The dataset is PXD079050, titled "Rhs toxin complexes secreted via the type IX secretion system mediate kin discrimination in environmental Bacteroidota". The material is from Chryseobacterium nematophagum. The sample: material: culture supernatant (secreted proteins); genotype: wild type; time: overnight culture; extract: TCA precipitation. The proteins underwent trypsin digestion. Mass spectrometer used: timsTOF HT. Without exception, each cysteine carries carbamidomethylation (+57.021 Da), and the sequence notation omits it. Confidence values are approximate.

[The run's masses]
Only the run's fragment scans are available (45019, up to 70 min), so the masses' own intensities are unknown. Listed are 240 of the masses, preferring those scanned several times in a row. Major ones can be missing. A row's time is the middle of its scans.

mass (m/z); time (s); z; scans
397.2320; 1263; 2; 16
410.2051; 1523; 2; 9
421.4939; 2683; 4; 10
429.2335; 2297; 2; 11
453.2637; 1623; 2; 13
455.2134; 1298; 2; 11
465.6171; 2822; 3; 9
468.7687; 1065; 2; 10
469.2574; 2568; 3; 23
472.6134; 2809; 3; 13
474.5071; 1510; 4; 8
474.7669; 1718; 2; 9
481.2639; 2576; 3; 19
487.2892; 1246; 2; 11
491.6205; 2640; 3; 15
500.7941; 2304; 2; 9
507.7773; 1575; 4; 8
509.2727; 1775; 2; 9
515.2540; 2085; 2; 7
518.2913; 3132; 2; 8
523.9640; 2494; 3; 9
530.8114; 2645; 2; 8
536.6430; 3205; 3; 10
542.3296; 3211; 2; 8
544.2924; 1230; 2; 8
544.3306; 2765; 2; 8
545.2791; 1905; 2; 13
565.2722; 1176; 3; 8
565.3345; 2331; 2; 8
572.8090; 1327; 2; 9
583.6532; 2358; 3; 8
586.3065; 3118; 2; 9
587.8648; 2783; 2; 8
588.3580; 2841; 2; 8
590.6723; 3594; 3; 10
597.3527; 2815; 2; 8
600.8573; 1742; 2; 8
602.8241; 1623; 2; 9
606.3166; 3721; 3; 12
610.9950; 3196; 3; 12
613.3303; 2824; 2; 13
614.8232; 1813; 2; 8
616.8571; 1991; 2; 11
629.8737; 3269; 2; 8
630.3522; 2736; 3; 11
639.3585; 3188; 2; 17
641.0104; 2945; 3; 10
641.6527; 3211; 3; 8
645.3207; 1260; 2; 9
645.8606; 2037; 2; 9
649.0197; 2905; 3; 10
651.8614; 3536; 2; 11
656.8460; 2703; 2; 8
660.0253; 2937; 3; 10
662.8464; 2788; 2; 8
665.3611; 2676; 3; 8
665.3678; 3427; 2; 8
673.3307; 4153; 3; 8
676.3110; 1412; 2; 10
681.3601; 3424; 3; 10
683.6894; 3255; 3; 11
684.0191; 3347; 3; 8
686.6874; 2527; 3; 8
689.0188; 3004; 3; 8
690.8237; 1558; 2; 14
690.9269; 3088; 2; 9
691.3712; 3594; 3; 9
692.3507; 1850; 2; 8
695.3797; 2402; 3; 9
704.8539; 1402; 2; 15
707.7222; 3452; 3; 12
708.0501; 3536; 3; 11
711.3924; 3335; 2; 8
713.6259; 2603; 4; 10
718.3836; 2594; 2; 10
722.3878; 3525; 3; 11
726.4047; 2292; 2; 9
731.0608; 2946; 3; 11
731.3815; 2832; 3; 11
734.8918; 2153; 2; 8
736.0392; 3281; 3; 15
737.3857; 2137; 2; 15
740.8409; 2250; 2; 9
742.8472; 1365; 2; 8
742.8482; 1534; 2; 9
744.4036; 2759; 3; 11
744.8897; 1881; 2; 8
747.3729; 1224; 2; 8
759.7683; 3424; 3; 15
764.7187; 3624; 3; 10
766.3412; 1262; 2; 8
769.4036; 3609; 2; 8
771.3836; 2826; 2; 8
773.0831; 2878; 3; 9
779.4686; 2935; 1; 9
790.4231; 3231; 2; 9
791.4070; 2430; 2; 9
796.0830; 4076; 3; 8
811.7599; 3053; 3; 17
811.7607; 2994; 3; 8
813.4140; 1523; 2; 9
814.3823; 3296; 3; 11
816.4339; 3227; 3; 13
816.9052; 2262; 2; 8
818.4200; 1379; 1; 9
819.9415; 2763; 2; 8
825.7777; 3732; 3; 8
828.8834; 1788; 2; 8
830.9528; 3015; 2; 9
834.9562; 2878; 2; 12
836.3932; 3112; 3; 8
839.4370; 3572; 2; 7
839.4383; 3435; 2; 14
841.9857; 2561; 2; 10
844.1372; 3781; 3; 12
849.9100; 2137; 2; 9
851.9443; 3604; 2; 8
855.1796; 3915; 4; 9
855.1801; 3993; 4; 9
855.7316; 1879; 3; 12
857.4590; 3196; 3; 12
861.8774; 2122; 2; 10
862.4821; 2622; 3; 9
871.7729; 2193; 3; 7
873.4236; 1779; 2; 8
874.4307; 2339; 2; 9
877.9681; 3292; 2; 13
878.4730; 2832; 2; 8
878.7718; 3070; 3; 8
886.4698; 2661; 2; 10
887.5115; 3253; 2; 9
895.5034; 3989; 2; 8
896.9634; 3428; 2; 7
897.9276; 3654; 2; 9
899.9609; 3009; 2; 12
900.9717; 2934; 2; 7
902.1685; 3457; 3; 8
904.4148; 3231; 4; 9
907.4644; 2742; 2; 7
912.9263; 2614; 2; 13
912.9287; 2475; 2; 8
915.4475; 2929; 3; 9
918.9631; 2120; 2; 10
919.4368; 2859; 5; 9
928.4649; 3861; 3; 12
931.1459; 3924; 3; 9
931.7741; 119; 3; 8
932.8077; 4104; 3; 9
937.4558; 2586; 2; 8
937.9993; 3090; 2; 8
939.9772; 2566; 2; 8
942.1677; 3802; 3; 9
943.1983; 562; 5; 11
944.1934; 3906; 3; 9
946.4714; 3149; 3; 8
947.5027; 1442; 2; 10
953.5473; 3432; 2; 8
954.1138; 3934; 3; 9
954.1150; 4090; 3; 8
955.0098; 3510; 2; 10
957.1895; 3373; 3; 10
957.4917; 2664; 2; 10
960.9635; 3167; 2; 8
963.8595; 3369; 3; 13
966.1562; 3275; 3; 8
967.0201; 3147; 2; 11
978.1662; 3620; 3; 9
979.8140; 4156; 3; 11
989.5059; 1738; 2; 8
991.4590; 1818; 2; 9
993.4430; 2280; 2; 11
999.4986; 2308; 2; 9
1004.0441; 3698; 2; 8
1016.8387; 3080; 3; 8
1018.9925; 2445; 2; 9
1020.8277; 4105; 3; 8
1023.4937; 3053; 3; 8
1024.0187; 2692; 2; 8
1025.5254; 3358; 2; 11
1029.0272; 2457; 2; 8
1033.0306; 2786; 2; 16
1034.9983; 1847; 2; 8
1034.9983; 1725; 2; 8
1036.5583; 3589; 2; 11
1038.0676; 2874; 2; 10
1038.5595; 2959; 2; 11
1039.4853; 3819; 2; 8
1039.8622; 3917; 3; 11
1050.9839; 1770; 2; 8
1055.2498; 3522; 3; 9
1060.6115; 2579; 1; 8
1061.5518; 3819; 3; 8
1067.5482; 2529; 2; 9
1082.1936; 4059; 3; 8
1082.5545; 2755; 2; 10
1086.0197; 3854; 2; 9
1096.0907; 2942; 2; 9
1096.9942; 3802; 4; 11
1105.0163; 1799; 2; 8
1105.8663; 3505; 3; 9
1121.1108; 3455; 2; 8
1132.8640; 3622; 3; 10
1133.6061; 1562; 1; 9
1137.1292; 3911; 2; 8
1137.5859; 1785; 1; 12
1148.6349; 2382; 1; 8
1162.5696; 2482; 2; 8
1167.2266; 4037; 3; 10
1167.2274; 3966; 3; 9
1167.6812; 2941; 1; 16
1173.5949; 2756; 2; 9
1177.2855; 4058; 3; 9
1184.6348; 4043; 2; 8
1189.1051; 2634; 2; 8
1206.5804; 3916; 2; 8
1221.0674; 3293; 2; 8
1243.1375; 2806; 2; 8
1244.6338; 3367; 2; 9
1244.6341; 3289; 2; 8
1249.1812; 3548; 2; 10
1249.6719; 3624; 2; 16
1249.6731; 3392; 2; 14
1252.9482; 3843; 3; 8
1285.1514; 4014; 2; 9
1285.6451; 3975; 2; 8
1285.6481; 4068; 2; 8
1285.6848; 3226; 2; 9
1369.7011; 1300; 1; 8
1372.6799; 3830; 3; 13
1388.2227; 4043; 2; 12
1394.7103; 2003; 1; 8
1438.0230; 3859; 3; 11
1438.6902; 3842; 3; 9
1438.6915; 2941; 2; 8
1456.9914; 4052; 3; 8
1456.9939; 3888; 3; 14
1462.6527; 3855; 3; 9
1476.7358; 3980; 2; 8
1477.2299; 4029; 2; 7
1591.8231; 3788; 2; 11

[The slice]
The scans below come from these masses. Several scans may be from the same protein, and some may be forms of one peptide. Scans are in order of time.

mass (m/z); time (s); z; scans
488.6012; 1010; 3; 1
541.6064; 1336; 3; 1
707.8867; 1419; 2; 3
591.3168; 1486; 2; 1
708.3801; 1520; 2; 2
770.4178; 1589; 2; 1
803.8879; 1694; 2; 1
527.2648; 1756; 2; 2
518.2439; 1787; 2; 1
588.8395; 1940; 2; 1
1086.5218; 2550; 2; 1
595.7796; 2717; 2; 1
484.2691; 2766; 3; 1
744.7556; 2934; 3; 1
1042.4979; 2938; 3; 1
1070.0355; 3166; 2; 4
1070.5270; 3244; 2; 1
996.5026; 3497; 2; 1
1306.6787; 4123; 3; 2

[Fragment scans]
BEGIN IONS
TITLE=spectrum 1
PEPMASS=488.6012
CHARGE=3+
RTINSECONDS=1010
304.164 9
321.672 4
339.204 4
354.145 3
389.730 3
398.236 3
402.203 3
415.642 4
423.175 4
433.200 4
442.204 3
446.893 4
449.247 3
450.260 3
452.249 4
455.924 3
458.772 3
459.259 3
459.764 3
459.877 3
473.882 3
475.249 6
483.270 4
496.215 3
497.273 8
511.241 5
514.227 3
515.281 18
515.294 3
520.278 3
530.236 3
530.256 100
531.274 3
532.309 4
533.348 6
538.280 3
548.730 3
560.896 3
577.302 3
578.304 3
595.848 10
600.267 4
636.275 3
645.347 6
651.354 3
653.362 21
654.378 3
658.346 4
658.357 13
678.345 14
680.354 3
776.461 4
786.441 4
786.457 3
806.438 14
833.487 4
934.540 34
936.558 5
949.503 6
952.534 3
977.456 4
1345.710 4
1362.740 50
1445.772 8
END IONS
Explained peaks:
y2: 304.164
y3: 433.200
y4: 530.256
y5: 658.357
y6: 786.441
y7: 949.503
y9++: 595.848
y10++: 653.362
y11: 1362.740
b4: 402.203
b5: 515.281
b6: 678.345
b7: 806.438
b8: 934.540
b11++: 645.347
y11-NH3: 1345.710
b5-H2O: 497.273
b8-H2O++: 458.772
b8-NH3++: 459.259
int DKLY: 520.278
int KLYK: 533.348
b8-NH3++ isotope: 459.764
Assignment: TGDKLYKKPEER, 0.99
From: M13 family peptidase (D1632_14295, A0A3M7L7M8)

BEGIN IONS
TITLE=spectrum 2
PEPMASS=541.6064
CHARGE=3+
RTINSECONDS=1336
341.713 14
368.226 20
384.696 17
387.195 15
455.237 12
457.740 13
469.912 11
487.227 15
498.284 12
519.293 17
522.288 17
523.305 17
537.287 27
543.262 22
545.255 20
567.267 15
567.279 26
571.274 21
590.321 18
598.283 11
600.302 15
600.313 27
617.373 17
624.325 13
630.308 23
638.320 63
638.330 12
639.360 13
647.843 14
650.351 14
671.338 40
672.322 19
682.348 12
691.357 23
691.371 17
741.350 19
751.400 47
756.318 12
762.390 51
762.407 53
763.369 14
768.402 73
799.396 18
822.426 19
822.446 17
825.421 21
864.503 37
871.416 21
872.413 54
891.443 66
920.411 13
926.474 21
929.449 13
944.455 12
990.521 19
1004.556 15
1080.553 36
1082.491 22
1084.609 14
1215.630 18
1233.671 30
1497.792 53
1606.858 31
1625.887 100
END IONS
Explained peaks:
y4: 567.279
y5: 638.320
y6: 751.400
y7: 822.426
y11++: 647.843
b5: 571.274
b6: 672.322
b8: 872.413
Assignment: VNDKNTEAIAEYQK, 0.99
From: M13 family peptidase (D1632_14295, A0A3M7L7M8)

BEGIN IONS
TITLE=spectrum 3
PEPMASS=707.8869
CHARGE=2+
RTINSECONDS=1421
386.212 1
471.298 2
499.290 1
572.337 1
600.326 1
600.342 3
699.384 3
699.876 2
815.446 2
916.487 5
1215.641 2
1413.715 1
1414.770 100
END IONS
Explained peaks:
y7: 815.446
y8: 916.487
y11: 1215.641
b4: 386.212
b5: 499.290
b6: 600.342
a5: 471.298
parent-NH3++: 699.384
parent: 1414.770
Assignment: KAGEITSQINTPR, 0.45; KAGEITSQLNTPR, 0.45
Leucine and isoleucine cannot be told apart here.
From: YncE family protein (D1632_07235, A0A3M7LA37)

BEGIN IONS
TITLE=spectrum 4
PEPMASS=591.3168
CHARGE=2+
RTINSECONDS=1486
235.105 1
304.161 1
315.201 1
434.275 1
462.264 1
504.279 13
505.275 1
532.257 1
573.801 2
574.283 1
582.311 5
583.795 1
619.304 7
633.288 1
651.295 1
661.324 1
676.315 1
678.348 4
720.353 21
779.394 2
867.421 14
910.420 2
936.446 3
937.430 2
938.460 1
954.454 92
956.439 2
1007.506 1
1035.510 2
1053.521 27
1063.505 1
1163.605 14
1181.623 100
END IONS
Explained peaks:
y2: 304.161
y4: 504.279
y5: 619.304
y6: 720.353
y7: 867.421
y8: 954.454
y9: 1053.521
b3: 315.201
b6: 678.348
b7: 779.394
b9: 1007.506
y8-H2O: 936.446
y8-NH3: 937.430
y9-H2O: 1035.510
b6-NH3: 661.324
parent-H2O++: 582.311
parent: 1181.623
Assignment: KVSFTDTVER, 0.99
From: YncE family protein (D1632_07235, A0A3M7LA37)

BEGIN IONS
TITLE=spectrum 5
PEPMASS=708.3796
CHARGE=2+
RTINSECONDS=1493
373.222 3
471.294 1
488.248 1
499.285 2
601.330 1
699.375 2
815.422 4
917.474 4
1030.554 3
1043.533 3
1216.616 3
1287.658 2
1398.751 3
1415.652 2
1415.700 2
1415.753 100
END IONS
Explained peaks:
y3: 373.222
y4: 488.248
y5: 601.330
y8: 917.474
y9: 1030.554
y11: 1216.616
y12: 1287.658
b5: 499.285
b8: 815.422
b10: 1043.533
a5: 471.294
parent-H2O++: 699.375
parent: 1415.753
Assignment: KAGEITSQLN(deam)TPR, 0.90; KAGEITSQIN(deam)TPR, 0.10
Leucine and isoleucine cannot be told apart here.
From: YncE family protein (D1632_07235, A0A3M7LA37)

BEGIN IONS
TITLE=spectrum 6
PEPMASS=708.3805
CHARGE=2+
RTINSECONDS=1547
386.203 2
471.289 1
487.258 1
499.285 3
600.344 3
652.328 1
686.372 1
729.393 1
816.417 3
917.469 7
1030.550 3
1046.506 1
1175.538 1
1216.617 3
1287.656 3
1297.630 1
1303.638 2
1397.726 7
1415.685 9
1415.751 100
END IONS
Same precursor as scan 5. A modification may sit on another residue here, which would move the fragments between the two sites. Recurring here: scan 5's b5, y8, y9, y11 and y12.
Explained peaks:
y4: 487.258
y6: 729.393
y8: 917.469
y9: 1030.550
y11: 1216.617
y12: 1287.656
b4: 386.203
b5: 499.285
b6: 600.344
b8: 816.417
parent: 1415.751
Assignment: KAGEITSQ(deam)LNTPR, 0.90; KAGEITSQ(deam)INTPR, 0.10
Leucine and isoleucine cannot be told apart here.
From: YncE family protein (D1632_07235, A0A3M7LA37)

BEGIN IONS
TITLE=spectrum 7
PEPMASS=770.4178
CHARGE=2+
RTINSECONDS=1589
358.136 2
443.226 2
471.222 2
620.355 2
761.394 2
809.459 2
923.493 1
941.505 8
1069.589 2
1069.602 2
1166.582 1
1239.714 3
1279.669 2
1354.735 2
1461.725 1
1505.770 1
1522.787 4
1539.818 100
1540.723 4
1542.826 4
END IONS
Explained peaks:
y8: 941.505
y9: 1069.602
y11: 1239.714
y11++: 620.355
y12: 1354.735
b4: 358.136
b5: 471.222
b8: 809.459
b11: 1166.582
b12: 1279.669
y8-H2O: 923.493
a5: 443.226
parent: 1539.818
Assignment: NADGIKPIQDNINK, 0.99
From: M13 family peptidase (D1632_14295, A0A3M7L7M8)

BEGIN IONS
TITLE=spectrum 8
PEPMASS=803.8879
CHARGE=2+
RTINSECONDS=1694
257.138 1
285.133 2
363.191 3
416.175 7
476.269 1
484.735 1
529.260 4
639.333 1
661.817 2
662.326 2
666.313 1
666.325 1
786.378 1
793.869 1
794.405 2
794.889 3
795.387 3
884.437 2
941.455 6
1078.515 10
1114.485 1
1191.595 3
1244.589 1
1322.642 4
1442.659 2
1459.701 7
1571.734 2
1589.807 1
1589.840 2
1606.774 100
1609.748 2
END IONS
Explained peaks:
y3: 363.191
y4: 476.269
y5: 639.333
y8: 884.437
y9: 941.455
y10: 1078.515
y11: 1191.595
y12: 1322.642
y12++: 661.817
y13: 1459.701
b2: 285.133
b3: 416.175
b4: 529.260
b5: 666.313
b11: 1244.589
b13-H2O: 1442.659
a2: 257.138
parent-H2O++: 794.889
parent: 1606.774
parent-H2O++ isotope: 795.387
Assignment: FHMIHGSASYLSEK, 0.99
From: M13 family peptidase (D1632_14295, A0A3M7L7M8)

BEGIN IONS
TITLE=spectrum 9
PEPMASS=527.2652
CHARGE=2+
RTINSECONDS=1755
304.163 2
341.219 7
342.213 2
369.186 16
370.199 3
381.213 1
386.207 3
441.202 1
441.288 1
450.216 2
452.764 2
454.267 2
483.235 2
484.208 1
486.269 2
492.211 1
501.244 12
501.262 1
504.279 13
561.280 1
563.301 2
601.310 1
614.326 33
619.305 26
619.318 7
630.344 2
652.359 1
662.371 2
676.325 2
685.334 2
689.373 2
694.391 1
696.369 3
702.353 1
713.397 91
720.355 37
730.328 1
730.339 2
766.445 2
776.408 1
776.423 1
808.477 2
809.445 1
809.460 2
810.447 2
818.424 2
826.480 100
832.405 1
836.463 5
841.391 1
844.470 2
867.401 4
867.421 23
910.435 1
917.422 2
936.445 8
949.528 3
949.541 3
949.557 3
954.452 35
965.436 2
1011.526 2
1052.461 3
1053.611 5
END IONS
Against scan 4, this peptide measures about 128.10 Da lighter. Shared peaks include scan 4's y2, y4, y5, y6, y7 and y8.
Explained peaks:
y2: 304.163
y4: 504.279
y5: 619.305
y6: 720.355
y7: 867.421
y8: 954.452
y3-NH3: 386.207
y4-H2O: 486.269
y8-H2O: 936.445
Assignment: VSFTDTVER, 0.99
From: YncE family protein (D1632_07235, A0A3M7LA37)

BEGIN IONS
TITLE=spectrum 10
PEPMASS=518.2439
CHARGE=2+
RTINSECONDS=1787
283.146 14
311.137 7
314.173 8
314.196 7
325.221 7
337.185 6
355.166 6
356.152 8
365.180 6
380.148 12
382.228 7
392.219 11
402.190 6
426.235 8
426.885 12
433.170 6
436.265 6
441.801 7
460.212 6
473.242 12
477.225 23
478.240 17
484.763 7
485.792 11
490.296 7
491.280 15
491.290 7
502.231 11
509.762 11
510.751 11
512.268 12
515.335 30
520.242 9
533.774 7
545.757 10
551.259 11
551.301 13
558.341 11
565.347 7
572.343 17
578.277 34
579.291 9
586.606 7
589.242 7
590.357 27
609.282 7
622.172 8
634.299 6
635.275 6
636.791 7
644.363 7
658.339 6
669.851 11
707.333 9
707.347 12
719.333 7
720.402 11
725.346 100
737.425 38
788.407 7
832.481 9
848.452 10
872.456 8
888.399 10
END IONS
Explained peaks:
y4: 477.225
y5: 578.277
y6: 725.346
y7: 888.399
b2: 311.137
y4-NH3: 460.212
y6-H2O: 707.333
a2: 283.146
Assignment: FYFTSENK, 0.98
From: YncE family protein (D1632_07235, A0A3M7LA37)

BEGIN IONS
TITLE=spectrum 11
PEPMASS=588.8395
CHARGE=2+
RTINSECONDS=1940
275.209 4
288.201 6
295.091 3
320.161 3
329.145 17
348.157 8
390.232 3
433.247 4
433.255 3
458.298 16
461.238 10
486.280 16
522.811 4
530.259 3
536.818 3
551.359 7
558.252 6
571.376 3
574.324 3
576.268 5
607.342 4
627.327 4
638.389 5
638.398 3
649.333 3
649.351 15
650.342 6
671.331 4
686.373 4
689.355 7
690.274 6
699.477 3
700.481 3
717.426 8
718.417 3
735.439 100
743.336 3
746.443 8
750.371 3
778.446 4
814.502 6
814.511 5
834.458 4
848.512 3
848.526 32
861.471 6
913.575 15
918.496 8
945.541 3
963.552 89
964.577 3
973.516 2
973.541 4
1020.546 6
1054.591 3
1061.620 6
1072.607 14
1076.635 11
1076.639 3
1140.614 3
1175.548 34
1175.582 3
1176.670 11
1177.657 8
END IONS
Explained peaks:
y2: 275.209
y4: 551.359
y5: 638.389
y6: 735.439
y7: 848.526
y8: 963.552
b3: 329.145
y6-H2O: 717.426
y6-NH3: 718.417
y8-H2O: 945.541
y9-H2O++: 522.811
parent: 1176.670
int PSY: 348.157
int LPSY: 461.238
Assignment: NVDLPSYLKK, 0.99
From: M13 family peptidase (D1632_14295, A0A3M7L7M8)
Probable co-eluting peptide: VYVDKIPTLK (2+, m/z 588.36): y4 458.298, y6 699.477, y7 814.502, y8 913.575, y9 1076.639

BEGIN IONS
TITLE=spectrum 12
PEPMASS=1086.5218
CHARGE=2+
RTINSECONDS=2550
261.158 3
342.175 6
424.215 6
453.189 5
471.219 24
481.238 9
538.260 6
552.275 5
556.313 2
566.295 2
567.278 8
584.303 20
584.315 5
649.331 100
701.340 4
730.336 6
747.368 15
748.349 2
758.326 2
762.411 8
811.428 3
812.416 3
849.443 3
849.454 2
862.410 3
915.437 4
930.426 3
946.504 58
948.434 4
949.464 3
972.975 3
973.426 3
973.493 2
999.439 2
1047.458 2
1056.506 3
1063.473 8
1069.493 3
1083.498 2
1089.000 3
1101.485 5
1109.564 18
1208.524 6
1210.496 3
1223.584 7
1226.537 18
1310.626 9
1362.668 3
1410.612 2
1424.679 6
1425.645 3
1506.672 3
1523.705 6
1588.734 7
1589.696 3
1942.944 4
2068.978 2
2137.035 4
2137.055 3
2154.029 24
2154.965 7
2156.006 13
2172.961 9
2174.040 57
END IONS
Explained peaks:
y3: 261.158
y4: 424.215
y5: 481.238
y6: 552.275
y7: 649.331
y8: 762.411
y9: 849.443
y10: 946.504
y11: 1109.564
y12: 1223.584
y13: 1310.626
y14: 1424.679
y17++: 915.437
y18: 1942.944
b3: 342.175
b4: 471.219
b5: 584.303
b6: 747.368
b8: 948.434
b5-H2O: 566.295
b5-NH3: 567.278
b6-NH3: 730.336
b8-H2O: 930.426
b10-NH3: 1208.524
Assignment: NNIEIYNSNYPSLPAGYGGK via the M+1 peak, 0.90
From: RHS repeat protein (D1632_15390, A0A3M7L862)

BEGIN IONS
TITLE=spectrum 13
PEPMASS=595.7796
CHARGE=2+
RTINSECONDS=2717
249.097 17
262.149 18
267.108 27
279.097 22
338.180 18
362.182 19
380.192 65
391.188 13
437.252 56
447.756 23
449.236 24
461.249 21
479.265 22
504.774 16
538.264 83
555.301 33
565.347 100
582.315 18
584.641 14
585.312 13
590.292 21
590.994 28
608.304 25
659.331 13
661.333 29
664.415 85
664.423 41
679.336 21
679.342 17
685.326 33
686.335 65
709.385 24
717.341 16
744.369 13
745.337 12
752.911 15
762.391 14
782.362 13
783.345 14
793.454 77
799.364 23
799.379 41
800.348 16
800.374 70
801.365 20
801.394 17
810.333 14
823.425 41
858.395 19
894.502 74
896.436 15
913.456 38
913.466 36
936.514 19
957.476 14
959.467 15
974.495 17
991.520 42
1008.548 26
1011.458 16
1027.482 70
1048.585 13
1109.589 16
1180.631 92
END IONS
Explained peaks: none
Assignment: unidentified
Part of the spectrum fits: EHLVEATNTEVKVYR (3+, m/z 596.65): b2 267.108, y2 338.180, b3 380.192, y3 437.252, b4 479.265, y4 565.347, b5 608.304, y5 664.415, b6 679.342, y6 793.454, y7 894.502, y8 1008.548, y9 1109.589, y10 1180.631

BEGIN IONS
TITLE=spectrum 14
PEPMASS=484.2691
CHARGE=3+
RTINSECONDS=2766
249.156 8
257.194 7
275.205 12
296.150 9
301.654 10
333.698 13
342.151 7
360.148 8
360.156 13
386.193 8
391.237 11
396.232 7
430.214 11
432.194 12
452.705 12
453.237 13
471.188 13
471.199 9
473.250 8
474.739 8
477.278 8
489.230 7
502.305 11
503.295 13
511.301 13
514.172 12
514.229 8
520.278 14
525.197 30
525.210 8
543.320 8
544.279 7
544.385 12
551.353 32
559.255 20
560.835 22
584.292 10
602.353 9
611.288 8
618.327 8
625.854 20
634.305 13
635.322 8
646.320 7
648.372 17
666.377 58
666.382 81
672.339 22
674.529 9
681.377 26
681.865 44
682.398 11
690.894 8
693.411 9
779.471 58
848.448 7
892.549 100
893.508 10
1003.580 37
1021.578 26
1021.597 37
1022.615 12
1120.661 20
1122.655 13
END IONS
Explained peaks:
y2: 275.205
y4: 551.353
y5: 666.382
y5++: 333.698
y6: 779.471
y7: 892.549
y8: 1021.597
y8++: 511.301
y9: 1120.661
y9++: 560.835
b4: 430.214
b5: 559.255
b6: 672.339
y5-H2O: 648.372
y8-H2O: 1003.580
y11-H2O++: 681.377
y11-NH3++: 681.865
int MVE-H2O: 342.151
int MVE: 360.156
int DYLK: 520.278
Assignment: AQMVELIDYLKK, 0.99
From: M13 family peptidase (D1632_14295, A0A3M7L7M8)

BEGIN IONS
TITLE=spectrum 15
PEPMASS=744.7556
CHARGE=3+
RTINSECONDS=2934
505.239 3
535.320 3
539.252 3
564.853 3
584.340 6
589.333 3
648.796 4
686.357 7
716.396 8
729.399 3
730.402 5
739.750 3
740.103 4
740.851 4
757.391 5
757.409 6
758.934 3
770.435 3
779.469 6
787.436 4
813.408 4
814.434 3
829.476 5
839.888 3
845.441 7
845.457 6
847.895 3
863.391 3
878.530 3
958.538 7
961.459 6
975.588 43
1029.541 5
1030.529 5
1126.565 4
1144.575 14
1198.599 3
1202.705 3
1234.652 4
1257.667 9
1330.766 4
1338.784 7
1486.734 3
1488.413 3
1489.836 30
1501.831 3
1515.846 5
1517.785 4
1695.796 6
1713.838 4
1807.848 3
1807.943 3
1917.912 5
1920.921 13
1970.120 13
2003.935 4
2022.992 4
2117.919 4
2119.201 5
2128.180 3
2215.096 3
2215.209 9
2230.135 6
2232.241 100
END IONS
Explained peaks:
y6: 779.469
y7: 878.530
y8: 975.588
y10: 1202.705
y11: 1330.766
y13: 1515.846
b4: 505.239
b9: 1030.529
b10: 1144.575
b11: 1257.667
b10-H2O: 1126.565
parent: 2232.241
int PVIKDY: 716.396
Assignment: NFDKLVNAQNLPVIKDYLK, 0.90
From: M13 family peptidase (D1632_14295, A0A3M7L7M8)

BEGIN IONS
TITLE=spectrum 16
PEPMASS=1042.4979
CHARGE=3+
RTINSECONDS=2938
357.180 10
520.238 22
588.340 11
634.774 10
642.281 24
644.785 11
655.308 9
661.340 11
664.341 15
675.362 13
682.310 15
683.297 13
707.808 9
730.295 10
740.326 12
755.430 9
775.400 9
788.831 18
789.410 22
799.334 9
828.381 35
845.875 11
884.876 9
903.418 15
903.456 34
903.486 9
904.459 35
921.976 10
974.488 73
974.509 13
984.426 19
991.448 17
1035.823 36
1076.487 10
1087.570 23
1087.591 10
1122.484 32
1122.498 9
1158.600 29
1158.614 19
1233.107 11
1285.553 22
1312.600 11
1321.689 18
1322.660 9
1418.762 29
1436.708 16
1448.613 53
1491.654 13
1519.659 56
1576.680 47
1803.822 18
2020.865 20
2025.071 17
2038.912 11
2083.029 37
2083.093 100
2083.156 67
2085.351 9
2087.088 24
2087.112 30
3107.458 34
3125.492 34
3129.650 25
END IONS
Explained peaks: none
Assignment: no reliable match
Part of the spectrum fits: GNGQEDKVYMYYAGLNYALANNSEQAIK (3+, m/z 1042.16): y7 789.410, b8 828.381, y8 903.456, y9 974.488, b9 991.448, y10 1087.570, b10 1122.484, y11 1158.614, b11 1285.553, b12 1448.613, b13 1519.659, b14 1576.680

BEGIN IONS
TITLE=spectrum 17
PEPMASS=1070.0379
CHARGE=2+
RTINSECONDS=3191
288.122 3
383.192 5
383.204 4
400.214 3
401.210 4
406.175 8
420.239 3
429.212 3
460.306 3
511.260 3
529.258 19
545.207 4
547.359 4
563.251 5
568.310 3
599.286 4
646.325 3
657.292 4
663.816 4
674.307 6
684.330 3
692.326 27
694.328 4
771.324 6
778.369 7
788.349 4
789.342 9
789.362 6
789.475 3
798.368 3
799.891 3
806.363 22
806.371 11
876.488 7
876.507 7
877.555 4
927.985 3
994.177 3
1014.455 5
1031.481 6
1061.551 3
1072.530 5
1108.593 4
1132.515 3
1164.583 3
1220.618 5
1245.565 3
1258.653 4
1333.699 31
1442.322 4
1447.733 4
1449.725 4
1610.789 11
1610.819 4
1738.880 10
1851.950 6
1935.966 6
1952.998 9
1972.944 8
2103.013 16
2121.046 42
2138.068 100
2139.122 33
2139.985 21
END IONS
Explained peaks:
y4: 460.306
y7: 789.475
y8: 876.507
y10: 1108.593
y12: 1333.699
y13: 1447.733
y14: 1610.819
y15: 1738.880
y16: 1851.950
y17: 1952.998
b3: 288.122
b4: 401.210
b5: 529.258
b6: 692.326
b7: 806.371
b9: 1031.481
b10: 1132.515
y17-NH3: 1935.966
b4-H2O: 383.192
b5-H2O: 511.260
b6-H2O: 674.307
b7-H2O: 788.349
b7-NH3: 789.342
b9-NH3: 1014.455
b11-H2O: 1245.565
a7: 778.369
int QYN: 406.175
Assignment: DATLQYNPQTMSELSTLVK, 0.99
From: M13 family peptidase (D1632_14295, A0A3M7L7M8)

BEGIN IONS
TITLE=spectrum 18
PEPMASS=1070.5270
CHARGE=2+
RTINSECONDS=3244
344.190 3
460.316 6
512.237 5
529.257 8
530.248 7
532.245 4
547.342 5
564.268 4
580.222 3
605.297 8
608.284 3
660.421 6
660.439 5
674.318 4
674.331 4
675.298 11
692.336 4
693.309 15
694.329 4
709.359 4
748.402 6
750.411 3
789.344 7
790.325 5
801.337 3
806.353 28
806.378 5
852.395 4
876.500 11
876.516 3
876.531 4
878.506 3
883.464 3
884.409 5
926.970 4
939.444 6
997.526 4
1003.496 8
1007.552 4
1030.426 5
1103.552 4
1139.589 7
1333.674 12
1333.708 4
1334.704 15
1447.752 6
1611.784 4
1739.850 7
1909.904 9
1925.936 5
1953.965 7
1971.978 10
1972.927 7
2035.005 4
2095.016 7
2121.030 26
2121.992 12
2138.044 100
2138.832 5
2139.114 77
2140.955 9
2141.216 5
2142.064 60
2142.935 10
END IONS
Against scan 17, the neutral mass is about 0.98 Da heavier. The peaks in common include scan 17's y4, y8, y12 and y13. Moved by the same mass: that scan's b5 to 530.248, b6 to 693.309, y15 to 1739.850, y17 to 1953.965.
Explained peaks:
y4: 460.316
y5: 547.342
y6: 660.421
y8: 876.500
y9: 1007.552
y12: 1333.708
y13: 1447.752
y15: 1739.850
y16++: 926.970
y17: 1953.965
b5: 530.248
b6: 693.309
b5-H2O: 512.237
b6-H2O: 675.298
b7-H2O: 789.344
b7-NH3: 790.325
Assignment: DATLQ(deam)YNPQTMSELSTLVK, 0.65; DATLQYNPQ(deam)TMSELSTLVK, 0.25
The fragments leave the site open.
From: M13 family peptidase (D1632_14295, A0A3M7L7M8)

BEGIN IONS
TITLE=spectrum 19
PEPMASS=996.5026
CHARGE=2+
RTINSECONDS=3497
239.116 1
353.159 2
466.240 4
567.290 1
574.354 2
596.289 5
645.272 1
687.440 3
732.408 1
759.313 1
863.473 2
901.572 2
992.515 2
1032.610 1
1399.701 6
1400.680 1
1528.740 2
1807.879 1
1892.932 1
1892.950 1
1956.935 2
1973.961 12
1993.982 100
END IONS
Explained peaks:
y5: 574.354
y6: 687.440
y8: 901.572
y9: 1032.610
y16: 1807.879
b6: 645.272
b7: 759.313
Assignment: LAEDTDNNSMTILNSLLK, 0.90
From: M13 family peptidase (D1632_14295, A0A3M7L7M8)
Probable co-eluting peptide: THNLEPYFESFINNLR (2+, m/z 997.49): b2 239.116, b3 353.159, b4 466.240, y7 863.473, y8 992.515, y11 1399.701, y12 1528.740, y15 1892.932

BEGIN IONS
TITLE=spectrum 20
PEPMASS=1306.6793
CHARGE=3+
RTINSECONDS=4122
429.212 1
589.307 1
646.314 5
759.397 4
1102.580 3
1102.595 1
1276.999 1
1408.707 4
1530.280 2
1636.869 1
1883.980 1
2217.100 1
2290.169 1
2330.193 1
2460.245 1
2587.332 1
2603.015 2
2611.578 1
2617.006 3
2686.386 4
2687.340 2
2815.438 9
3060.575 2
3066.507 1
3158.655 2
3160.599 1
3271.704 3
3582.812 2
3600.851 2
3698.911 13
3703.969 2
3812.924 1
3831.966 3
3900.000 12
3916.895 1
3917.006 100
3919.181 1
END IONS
Explained peaks: none
Assignment: unknown
Part of the spectrum fits: RVLNALQQNIANYEQQFGEIKEVEPFVLGASNVQA (3+, m/z 1306.35): y7 646.314, y8 759.397, y11 1102.595, b16 1883.980, b19 2217.100, y21 2290.169, b20 2330.193, b22 2587.332, b23 2686.386, b24 2815.438, b28 3271.704, b32 3600.851

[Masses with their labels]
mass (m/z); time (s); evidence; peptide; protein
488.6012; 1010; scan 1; TGDKLYKKPEER; M13 family peptidase (A0A3M7L7M8)
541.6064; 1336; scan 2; VNDKNTEAIAEYQK; M13 family peptidase (A0A3M7L7M8)
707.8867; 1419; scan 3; KAGEITSQINTPR (I or L uncertain); YncE family protein (A0A3M7LA37)
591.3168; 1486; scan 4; KVSFTDTVER; YncE family protein (A0A3M7LA37)
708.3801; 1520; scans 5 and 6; KAGEITSQLN(deam)TPR; YncE family protein (A0A3M7LA37)
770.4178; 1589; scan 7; NADGIKPIQDNINK; M13 family peptidase (A0A3M7L7M8)
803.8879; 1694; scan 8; FHMIHGSASYLSEK; M13 family peptidase (A0A3M7L7M8)
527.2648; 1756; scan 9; VSFTDTVER; YncE family protein (A0A3M7LA37)
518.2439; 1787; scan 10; FYFTSENK; YncE family protein (A0A3M7LA37)
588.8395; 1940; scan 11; NVDLPSYLKK; M13 family peptidase (A0A3M7L7M8)
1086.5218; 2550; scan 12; NNIEIYNSNYPSLPAGYGGK via the M+1 peak; RHS repeat protein (A0A3M7L862)
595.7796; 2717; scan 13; unlabelled; -
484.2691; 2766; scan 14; AQMVELIDYLKK; M13 family peptidase (A0A3M7L7M8)
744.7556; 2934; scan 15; NFDKLVNAQNLPVIKDYLK; M13 family peptidase (A0A3M7L7M8)
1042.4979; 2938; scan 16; unlabelled; -
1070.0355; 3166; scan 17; DATLQYNPQTMSELSTLVK; M13 family peptidase (A0A3M7L7M8)
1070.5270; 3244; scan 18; DATLQ(deam)YNPQTMSELSTLVK (site uncertain); M13 family peptidase (A0A3M7L7M8)
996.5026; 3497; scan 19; LAEDTDNNSMTILNSLLK; M13 family peptidase (A0A3M7L7M8)
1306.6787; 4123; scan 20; unlabelled; -

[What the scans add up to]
- Scans 1, 2, 7, 8, 11, 14, 15, 17, 18 and 19: 9 peptides of M13 family peptidase (D1632_14295, A0A3M7L7M8). These scans cover residues 80-97, 123-136, 195-208, 248-276, 294-326, 379-390 and 670-681 of its 685 residues.
- Scans 3, 4, 5, 6, 9 and 10: 5 peptides of YncE family protein (D1632_07235, A0A3M7LA37). These scans cover residues 110-122, 157-166 and 261-268 of its 346 residues.